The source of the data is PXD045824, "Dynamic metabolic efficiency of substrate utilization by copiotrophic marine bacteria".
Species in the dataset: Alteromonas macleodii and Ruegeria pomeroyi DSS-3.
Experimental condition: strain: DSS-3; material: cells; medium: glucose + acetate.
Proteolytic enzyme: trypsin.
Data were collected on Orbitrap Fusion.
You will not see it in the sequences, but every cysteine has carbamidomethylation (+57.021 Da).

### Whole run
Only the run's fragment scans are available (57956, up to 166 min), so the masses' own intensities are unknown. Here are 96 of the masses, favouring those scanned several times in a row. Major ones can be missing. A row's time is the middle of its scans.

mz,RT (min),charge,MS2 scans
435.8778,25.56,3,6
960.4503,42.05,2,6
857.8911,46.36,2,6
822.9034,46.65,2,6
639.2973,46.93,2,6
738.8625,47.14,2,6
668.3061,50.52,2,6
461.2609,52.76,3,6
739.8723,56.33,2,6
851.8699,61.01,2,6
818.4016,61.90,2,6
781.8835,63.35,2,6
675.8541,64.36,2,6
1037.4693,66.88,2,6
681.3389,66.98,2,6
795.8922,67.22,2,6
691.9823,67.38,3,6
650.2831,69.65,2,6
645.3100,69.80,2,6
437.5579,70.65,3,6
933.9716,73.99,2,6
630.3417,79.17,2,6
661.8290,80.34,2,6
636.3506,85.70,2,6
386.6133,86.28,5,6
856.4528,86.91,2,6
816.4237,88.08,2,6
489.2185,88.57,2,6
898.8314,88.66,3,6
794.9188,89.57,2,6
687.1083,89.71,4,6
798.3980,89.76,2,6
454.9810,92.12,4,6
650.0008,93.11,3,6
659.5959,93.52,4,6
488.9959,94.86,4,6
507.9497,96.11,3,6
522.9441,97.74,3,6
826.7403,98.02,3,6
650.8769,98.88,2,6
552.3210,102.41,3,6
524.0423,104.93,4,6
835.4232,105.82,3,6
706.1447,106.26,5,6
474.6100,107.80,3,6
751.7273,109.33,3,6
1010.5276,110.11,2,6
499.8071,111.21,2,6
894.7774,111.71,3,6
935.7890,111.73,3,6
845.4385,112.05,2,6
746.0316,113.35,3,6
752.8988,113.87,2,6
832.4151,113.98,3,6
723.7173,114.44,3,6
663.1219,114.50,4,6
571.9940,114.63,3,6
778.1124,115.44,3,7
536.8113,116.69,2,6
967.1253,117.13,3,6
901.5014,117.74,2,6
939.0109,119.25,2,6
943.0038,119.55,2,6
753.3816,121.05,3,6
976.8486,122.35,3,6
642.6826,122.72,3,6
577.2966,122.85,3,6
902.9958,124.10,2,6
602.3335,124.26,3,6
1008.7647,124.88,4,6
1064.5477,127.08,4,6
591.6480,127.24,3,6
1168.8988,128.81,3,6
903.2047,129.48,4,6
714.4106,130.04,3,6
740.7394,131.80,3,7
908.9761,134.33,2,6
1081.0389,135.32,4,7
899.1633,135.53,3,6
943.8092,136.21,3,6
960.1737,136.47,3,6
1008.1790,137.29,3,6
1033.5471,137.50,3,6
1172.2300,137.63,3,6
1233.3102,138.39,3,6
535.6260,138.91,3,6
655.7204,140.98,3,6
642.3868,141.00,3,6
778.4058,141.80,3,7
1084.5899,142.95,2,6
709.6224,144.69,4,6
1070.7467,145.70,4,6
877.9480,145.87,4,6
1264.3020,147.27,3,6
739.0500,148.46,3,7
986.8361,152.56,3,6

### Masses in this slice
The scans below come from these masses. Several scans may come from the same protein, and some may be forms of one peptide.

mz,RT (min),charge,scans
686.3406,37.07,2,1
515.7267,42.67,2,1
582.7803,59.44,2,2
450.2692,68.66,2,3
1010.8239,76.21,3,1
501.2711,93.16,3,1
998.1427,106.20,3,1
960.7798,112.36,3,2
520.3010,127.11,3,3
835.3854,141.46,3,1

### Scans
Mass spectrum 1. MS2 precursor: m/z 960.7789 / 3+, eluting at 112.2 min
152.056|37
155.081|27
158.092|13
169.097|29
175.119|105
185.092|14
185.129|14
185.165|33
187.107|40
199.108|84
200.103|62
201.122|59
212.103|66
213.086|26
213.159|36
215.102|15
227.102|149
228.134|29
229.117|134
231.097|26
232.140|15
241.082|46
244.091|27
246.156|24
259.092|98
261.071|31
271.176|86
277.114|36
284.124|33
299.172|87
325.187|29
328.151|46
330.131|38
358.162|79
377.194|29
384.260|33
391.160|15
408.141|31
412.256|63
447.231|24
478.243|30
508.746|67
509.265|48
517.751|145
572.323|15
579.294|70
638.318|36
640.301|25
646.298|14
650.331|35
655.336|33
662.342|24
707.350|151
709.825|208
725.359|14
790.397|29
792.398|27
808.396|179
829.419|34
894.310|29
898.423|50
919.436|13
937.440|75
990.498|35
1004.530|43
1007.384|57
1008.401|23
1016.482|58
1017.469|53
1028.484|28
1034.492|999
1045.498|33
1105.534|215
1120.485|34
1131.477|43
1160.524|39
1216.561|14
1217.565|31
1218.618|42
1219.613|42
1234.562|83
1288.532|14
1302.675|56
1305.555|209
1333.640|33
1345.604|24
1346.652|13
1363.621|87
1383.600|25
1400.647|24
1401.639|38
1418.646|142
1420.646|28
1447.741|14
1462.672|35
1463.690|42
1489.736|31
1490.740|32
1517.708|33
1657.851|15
Match: AAGVLNEDQFDEIVEEAP(ox)ETGATTMAR
Confidence: 99%
From: Ribosome maturation factor RimP (rimP, Q5LWL1)
Marked peaks: {"158.092": "y1-NH3", "175.119": "y1", "200.103": "b3", "228.134": "internal AGV", "246.156": "y2", "271.176": "a4", "299.172": "b4", "330.131": "internal EEA", "358.162": "internal DEI", "377.194": "y3", "384.260": "a5", "391.160": "internal DQF", "412.256": "b5", "478.243": "y4", "509.265": "b6-NH3", "579.294": "y5", "638.318": "b7-NH3", "650.331": "y6", "655.336": "b7", "707.350": "y7", "790.397": "y8-H2O", "808.396": "y8", "898.423": "b9", "919.436": "y9-H2O", "937.440": "y9", "1028.484": "b10-NH3", "1045.498": "b10", "1160.524": "b11"}

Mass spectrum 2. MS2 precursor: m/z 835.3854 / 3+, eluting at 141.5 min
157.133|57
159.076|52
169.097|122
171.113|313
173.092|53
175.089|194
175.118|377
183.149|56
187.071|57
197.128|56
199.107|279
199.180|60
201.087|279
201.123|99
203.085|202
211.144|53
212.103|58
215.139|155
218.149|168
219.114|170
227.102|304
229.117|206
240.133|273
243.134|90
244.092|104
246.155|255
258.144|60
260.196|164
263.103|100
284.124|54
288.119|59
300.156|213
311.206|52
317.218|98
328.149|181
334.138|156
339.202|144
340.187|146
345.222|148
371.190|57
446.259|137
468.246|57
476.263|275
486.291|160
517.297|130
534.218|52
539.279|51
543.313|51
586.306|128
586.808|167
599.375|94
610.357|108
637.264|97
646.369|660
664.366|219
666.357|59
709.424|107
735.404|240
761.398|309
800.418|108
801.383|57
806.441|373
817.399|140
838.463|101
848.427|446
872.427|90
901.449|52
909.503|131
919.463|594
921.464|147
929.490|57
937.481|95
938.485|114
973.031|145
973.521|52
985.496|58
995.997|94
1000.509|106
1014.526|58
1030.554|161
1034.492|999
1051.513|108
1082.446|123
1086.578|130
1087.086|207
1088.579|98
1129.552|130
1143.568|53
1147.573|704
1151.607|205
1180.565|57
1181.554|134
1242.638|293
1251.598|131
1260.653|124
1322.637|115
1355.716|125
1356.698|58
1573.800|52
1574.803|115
Match: unknown
Some peaks fit a peptide that may have been co-isolated: IEKPAAVEAFDAILDASDGIMVAR [z=3] - y1 175.118, b2 243.134, y2 246.155, y3 345.222, y4 476.263, b6 610.357, y6 646.369, b7 709.424, y7 761.398, b8 838.463, y8 848.427, b9 909.503, y9 919.463, y10 1034.492, y11 1147.573, b12 1242.638, b13 1355.716

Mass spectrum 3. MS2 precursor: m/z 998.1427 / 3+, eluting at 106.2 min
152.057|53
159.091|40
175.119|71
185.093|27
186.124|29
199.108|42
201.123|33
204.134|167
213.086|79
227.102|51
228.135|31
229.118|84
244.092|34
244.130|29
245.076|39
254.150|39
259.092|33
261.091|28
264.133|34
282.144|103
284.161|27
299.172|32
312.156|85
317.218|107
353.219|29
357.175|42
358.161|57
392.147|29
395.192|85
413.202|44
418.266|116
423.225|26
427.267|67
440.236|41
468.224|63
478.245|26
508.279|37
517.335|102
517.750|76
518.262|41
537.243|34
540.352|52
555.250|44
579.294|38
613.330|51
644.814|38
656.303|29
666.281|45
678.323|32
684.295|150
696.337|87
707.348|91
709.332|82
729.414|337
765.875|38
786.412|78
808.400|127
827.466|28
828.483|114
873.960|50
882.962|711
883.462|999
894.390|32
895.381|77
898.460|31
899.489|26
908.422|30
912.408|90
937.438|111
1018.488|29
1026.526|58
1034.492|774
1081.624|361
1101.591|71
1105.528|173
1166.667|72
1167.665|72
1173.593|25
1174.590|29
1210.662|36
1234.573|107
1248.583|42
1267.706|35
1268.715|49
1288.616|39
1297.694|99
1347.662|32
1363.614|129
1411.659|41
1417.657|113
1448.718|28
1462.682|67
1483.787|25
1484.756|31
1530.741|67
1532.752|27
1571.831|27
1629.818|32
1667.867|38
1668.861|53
Compared with scan 1, this peptide measures about 112.09 Da heavier. Recurring here: scan 1's y1, y4, y5, y7, y8 and y9.
Match: KAAGVLNEDQFDEIVEEAPETGATTMAR
Confidence: 99%
From: Ribosome maturation factor RimP (rimP, Q5LWL1)
Marked peaks: {"175.119": "y1", "228.135": "internal AGV", "254.150": "b3-NH3", "299.172": "internal AAGV", "357.175": "internal LNE", "358.161": "internal DEI", "392.147": "internal FDE", "427.267": "b5", "478.245": "y4", "517.750": "y10(2+)", "540.352": "b6", "579.294": "y5", "644.814": "b12(2+)", "707.348": "y7", "709.332": "b13(2+)", "765.875": "b14(2+)", "808.400": "y8", "898.460": "b9", "937.438": "y9", "1026.526": "b10", "1034.492": "y10", "1105.528": "y11", "1173.593": "b11", "1174.590": "b11 isotope", "1234.573": "y12", "1288.616": "b12", "1363.614": "y13", "1417.657": "b13", "1462.682": "y14", "1530.741": "b14", "1629.818": "b15"}
Another precursor seems to contribute: IDPPSWSEPGVVPDVTLGK [z=2] - y2 204.134, b2 229.118, y3 317.218, y4 418.266, b4 423.225, y5 517.335, b6 696.337, y7 729.414, y8 828.483, b8 912.408, y11 1081.624, y12 1210.662, y13 1297.694, y14 1483.787, y16 1667.867

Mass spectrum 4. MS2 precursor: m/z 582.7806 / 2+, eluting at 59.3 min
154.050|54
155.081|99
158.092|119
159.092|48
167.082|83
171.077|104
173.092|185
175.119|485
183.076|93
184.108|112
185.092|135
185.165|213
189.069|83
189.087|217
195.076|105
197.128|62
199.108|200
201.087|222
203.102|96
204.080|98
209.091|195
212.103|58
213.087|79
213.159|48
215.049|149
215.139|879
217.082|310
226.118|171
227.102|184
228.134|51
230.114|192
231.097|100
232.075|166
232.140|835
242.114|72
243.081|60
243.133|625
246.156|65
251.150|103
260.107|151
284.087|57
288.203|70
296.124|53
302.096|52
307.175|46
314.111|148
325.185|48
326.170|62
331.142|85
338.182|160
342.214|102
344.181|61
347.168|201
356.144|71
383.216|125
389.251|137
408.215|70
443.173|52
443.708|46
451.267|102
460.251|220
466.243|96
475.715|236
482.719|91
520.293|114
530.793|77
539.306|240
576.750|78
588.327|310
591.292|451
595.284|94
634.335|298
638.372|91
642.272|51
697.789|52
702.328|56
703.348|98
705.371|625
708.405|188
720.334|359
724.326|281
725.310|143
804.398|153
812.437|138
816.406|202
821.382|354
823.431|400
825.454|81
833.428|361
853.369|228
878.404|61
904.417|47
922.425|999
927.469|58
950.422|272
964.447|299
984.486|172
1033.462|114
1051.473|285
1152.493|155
Match: IETTEMIDGR
Confidence: 99%
From: Ribosome maturation factor RimP (rimP, Q5LWL1)
Marked peaks: {"158.092": "y1-NH3", "175.119": "y1", "215.139": "a2", "232.140": "y2", "243.133": "b2", "326.170": "b3-H2O", "344.181": "b3", "347.168": "y3", "460.251": "y4", "591.292": "y5", "702.328": "y6-H2O", "720.334": "y6", "821.382": "y7", "904.417": "y8-H2O", "922.425": "y8", "1033.462": "y9-H2O", "1051.473": "y9"}

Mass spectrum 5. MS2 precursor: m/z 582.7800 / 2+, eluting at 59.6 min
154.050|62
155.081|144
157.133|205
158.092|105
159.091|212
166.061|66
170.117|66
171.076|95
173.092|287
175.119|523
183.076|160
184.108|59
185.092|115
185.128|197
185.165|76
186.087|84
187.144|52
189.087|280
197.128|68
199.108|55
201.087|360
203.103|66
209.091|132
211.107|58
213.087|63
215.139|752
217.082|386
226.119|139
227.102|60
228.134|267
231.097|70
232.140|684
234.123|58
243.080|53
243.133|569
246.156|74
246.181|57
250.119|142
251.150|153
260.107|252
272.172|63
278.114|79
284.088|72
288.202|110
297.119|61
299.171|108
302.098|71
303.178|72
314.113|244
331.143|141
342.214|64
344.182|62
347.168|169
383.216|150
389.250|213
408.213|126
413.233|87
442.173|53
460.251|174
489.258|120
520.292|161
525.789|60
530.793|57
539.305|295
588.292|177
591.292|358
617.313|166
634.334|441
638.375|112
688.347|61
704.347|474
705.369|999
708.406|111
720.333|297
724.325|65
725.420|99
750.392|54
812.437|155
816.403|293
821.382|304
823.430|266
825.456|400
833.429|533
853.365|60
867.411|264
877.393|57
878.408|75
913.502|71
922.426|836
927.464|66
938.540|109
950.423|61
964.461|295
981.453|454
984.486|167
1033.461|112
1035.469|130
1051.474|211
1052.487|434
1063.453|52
Same precursor as scan 4 and at about the same time. Shared peaks include that scan's y2, y3, y4, y5, y6, y7, y8 and y9.
Match: IETTEMIDGR
Confidence: 99%
From: Ribosome maturation factor RimP (rimP, Q5LWL1)
Marked peaks: {"158.092": "y1-NH3", "175.119": "y1", "215.139": "a2", "232.140": "y2", "243.133": "b2", "344.182": "b3", "347.168": "y3", "460.251": "y4", "591.292": "y5", "720.333": "y6", "821.382": "y7", "922.426": "y8", "1033.461": "y9-H2O", "1051.474": "y9"}
Another precursor seems to contribute: EAMQANMTLR [z=2] - b2 201.087, y2 288.202, y3 389.250, y4 520.292, y5 634.334, y6 705.369, y7 833.429

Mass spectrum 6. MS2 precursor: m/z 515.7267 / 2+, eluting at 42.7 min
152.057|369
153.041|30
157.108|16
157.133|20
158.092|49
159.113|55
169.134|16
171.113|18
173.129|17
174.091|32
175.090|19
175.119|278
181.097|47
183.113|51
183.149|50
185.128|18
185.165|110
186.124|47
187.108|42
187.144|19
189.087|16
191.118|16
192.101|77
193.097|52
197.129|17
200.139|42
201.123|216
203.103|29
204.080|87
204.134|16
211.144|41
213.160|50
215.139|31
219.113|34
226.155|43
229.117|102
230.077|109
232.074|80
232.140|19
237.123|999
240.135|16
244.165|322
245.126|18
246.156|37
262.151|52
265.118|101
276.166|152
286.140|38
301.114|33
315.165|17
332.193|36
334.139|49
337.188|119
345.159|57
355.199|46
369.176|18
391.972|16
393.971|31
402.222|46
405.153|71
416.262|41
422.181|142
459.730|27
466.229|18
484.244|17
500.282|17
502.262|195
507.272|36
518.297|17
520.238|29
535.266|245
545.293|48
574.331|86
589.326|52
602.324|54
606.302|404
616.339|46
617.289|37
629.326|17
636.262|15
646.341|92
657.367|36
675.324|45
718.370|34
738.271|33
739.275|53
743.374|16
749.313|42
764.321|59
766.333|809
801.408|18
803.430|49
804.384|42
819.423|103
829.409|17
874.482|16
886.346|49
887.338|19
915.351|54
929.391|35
Match: TYCALCSR
Confidence: 99%
From: tRNA-cytidine(32) 2-sulfurtransferase (ttcA, Q5LW09)
Marked peaks: {"157.108": "y1-H2O", "157.133": "internal AL-CO", "158.092": "y1-NH3", "175.119": "y1", "185.128": "internal AL", "204.080": "internal CA-CO", "232.074": "internal CA", "237.123": "a2", "245.126": "y2-NH3", "262.151": "y2", "265.118": "b2", "345.159": "internal CAL", "405.153": "y3-NH3", "422.181": "y3", "535.266": "y4", "606.302": "y5", "749.313": "y6-NH3", "766.333": "y6", "929.391": "y7"}

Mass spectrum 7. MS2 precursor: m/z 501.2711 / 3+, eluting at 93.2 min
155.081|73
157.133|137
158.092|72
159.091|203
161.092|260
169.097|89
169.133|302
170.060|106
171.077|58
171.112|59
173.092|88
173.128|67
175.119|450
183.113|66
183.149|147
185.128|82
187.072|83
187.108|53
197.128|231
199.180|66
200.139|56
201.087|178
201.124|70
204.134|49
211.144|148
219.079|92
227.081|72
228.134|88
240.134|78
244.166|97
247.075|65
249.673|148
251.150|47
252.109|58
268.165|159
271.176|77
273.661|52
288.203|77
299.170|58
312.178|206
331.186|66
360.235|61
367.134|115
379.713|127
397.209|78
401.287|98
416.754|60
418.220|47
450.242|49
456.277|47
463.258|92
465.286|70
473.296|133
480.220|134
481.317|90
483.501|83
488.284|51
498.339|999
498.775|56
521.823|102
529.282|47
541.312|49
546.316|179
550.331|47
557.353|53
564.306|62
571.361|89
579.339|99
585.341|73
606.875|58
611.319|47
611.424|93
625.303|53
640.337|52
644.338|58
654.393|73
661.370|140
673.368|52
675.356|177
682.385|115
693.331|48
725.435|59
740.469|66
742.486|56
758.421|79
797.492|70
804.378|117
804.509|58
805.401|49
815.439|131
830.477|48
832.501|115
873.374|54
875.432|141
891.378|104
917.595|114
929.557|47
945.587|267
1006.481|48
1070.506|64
Match: EKGENFGEIPLLR
Confidence: 99%
From: tRNA-cytidine(32) 2-sulfurtransferase (ttcA, Q5LW09)
Marked peaks: {"158.092": "y1-NH3", "175.119": "y1", "240.134": "b2-H2O", "249.673": "y4(2+)", "271.176": "y2-NH3", "288.203": "y2", "397.209": "internal GEIP", "401.287": "y3", "481.317": "y4-NH3", "498.339": "y4", "611.424": "y5", "740.469": "y6", "797.492": "y7", "873.374": "b8-H2O", "891.378": "b8"}

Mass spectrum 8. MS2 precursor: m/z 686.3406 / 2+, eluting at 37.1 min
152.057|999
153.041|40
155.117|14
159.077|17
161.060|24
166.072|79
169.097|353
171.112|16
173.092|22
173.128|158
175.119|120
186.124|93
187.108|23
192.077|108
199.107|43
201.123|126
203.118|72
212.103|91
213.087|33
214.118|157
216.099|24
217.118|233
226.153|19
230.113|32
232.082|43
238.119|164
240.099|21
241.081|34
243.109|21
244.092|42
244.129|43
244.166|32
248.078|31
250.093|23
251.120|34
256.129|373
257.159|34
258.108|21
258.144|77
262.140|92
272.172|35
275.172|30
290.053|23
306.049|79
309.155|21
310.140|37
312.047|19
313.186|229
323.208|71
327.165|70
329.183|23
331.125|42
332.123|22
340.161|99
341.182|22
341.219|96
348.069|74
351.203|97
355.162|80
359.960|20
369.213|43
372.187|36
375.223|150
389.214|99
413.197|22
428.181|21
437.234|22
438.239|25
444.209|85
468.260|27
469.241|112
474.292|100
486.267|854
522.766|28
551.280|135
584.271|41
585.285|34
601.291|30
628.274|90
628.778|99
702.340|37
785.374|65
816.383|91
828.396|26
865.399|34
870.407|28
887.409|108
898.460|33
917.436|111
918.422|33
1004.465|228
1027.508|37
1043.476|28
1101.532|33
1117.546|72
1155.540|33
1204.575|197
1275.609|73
Match: LSQDKPTQEQTP
Confidence: 90%
From: Rrf2 family protein (SPO3722, Q5LM42)
Marked peaks: {"173.128": "a2", "199.107": "y2-H2O", "201.123": "b2", "217.118": "y2", "327.165": "y3-H2O", "329.183": "b3", "444.209": "b4", "584.271": "y5-H2O", "898.460": "b8", "1027.508": "b9"}

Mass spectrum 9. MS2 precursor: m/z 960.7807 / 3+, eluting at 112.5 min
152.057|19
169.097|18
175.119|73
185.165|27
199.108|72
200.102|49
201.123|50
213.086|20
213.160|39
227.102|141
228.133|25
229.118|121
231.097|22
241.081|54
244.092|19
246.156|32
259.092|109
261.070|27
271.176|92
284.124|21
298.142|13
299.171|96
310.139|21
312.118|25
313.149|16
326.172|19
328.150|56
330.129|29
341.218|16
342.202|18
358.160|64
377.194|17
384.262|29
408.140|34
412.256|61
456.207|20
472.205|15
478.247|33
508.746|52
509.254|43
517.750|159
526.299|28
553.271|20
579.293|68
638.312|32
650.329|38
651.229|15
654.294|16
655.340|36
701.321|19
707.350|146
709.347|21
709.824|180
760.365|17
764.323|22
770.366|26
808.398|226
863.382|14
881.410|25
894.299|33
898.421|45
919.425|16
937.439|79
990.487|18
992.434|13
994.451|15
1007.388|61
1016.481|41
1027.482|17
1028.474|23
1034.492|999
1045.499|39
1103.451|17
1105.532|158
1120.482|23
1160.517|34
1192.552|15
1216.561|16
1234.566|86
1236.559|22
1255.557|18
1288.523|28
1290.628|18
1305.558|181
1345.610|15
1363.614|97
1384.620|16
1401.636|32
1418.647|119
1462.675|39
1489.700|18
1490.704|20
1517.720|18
Same precursor as scan 1 and at about the same time. Shared peaks include scan 1's y2, y3, y4, y5, y6, y7, y8 and y9.
Match: AAGVLNEDQFDEIVEEAP(ox)ETGATTMAR
Confidence: 99%
From: Ribosome maturation factor RimP (rimP, Q5LWL1)
Marked peaks: {"175.119": "y1", "200.102": "b3", "228.133": "internal AGV", "246.156": "y2", "271.176": "a4", "299.171": "b4", "312.118": "internal EEA-H2O", "330.129": "internal EEA", "341.218": "internal AGVL", "342.202": "internal EIV", "358.160": "internal DEI", "377.194": "y3", "384.262": "a5", "412.256": "b5", "472.205": "internal LNED", "478.247": "y4", "526.299": "b6", "579.293": "y5", "638.312": "b7-NH3", "650.329": "y6", "655.340": "b7", "707.350": "y7", "770.366": "b8", "808.398": "y8", "898.421": "b9", "919.425": "y9-H2O", "937.439": "y9", "1027.482": "b10-H2O", "1028.474": "b10-NH3", "1045.499": "b10", "1160.517": "b11"}

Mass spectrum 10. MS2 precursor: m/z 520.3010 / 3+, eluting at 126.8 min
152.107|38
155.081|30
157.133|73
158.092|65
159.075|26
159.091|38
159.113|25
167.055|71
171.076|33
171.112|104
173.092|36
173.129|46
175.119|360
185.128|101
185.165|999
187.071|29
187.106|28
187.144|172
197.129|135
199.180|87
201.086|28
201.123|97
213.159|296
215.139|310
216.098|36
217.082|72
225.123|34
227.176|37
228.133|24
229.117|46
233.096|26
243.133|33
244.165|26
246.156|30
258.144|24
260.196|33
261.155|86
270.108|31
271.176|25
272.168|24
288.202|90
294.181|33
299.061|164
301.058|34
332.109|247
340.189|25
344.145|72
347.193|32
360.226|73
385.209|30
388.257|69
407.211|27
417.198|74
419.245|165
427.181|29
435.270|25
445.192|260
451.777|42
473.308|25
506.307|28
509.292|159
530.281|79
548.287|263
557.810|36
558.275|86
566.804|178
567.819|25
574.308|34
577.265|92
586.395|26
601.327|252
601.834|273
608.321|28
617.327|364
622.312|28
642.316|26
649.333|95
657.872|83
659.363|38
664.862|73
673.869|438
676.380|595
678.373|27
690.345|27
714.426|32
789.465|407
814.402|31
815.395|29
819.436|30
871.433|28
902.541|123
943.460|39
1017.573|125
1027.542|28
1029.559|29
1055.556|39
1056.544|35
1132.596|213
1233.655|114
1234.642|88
Match: LVLTDDLIKEMLR
Confidence: 99%
From: Ribosome maturation factor RimP (rimP, Q5LWL1)
Marked peaks: {"158.092": "y1-NH3", "175.119": "y1", "185.165": "a2", "187.144": "internal LT-CO", "197.129": "internal LT-H2O", "199.180": "internal LI-CO", "201.123": "internal DL-CO", "213.159": "b2", "215.139": "internal LT", "217.082": "internal TD", "227.176": "internal LI", "229.117": "internal DL", "258.144": "internal KE", "271.176": "y2-NH3", "288.202": "y2", "332.109": "internal TDD", "344.145": "internal DDL", "419.245": "y3", "445.192": "internal LTDD", "451.777": "y7(2+)", "506.307": "b9(2+)", "509.292": "y8(2+)", "548.287": "y4", "566.804": "y9(2+)", "608.321": "y10-H2O(2+)", "617.327": "y10(2+)", "664.862": "y11-H2O(2+)", "673.869": "y11(2+)", "676.380": "y5", "789.465": "y6", "902.541": "y7", "1017.573": "y8", "1132.596": "y9", "1233.655": "y10"}

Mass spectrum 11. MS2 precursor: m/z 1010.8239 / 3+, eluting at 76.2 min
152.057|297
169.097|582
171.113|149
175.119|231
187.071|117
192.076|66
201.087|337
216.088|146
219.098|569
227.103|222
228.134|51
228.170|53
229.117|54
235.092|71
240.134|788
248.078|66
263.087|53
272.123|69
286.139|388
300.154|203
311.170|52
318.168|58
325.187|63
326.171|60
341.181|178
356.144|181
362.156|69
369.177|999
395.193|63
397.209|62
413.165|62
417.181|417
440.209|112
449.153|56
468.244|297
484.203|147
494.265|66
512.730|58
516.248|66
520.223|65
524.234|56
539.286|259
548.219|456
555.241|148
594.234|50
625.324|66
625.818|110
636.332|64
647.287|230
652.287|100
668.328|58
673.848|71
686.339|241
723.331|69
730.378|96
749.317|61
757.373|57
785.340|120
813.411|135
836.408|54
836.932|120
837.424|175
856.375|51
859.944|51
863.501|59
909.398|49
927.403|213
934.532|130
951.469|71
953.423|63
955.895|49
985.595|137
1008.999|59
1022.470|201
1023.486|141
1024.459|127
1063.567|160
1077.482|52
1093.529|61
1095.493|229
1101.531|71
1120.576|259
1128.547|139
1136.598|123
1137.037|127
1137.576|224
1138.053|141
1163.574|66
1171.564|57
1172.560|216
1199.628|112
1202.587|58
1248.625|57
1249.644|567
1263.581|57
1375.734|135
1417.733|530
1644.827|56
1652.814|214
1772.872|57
Match: no reliable match

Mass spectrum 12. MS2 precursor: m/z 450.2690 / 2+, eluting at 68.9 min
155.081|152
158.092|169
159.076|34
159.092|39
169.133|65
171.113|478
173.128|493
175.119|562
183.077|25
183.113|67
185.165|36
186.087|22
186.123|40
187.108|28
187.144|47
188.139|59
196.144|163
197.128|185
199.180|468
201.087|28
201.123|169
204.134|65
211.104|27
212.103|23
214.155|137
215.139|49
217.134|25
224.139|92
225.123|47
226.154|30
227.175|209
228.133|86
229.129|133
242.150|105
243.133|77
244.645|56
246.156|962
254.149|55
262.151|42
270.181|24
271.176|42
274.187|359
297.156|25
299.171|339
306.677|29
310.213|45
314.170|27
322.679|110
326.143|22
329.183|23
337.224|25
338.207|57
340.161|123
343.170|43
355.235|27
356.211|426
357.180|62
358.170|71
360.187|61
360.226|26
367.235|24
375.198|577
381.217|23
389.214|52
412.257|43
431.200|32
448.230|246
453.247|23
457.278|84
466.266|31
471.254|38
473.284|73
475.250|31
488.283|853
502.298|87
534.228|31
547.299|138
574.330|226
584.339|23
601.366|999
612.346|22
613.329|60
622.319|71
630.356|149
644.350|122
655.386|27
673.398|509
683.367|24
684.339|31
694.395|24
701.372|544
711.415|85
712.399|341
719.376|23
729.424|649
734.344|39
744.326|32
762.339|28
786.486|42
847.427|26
Match: GLQLIEAR
Confidence: 99%
From: Transcriptional regulator (SPO1252a, V5UYE4)
Marked peaks: {"158.092": "y1-NH3", "171.113": "b2", "175.119": "y1", "183.077": "internal EA-H2O", "199.180": "internal LI-CO", "201.087": "internal EA", "214.155": "internal LQ-CO", "215.139": "internal IE-CO", "225.123": "internal IE-H2O", "227.175": "internal LI", "229.129": "y2-NH3", "242.150": "internal LQ", "243.133": "internal IE", "244.645": "y4(2+)", "246.156": "y2", "271.176": "a3", "299.171": "b3", "314.170": "internal IEA", "355.235": "internal LQL", "356.211": "y6-H2O(2+)", "358.170": "y3-NH3", "375.198": "y3", "412.257": "b4", "471.254": "y4-NH3", "488.283": "y4", "584.339": "y5-NH3", "601.366": "y5", "711.415": "y6-H2O", "712.399": "y6-NH3", "729.424": "y6"}
Another precursor seems to contribute: GIVQIDVR [z=2] - b3 270.181, y2 274.187, y3 389.214, y4 502.298, y5 630.356

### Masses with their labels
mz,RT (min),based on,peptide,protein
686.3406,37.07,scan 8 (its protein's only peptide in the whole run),LSQDKPTQEQTP,Rrf2 family protein (Q5LM42) (rests on one peptide)
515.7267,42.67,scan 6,TYCALCSR,ttcA
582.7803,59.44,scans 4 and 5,IETTEMIDGR,rimP
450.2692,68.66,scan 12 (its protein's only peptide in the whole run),GLQLIEAR,Transcriptional regulator (V5UYE4) (rests on one peptide)
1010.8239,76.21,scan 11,unknown,-
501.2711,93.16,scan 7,EKGENFGEIPLLR,ttcA
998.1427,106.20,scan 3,KAAGVLNEDQFDEIVEEAPETGATTMAR,rimP
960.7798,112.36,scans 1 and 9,AAGVLNEDQFDEIVEEAP(ox)ETGATTMAR,rimP
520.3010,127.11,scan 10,LVLTDDLIKEMLR,rimP
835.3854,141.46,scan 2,unknown,-

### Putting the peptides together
- Scans 1, 3, 4, 5, 9 and 10: 4 peptides of Ribosome maturation factor RimP (rimP, Q5LWL1). These scans cover residues 109-118, 158-170 and 173-200 of its 208 residues.
- Scans 6 and 7: 2 peptides of tRNA-cytidine(32) 2-sulfurtransferase (ttcA, Q5LW09). These scans cover residues 131-138 and 282-294 of its 294 residues.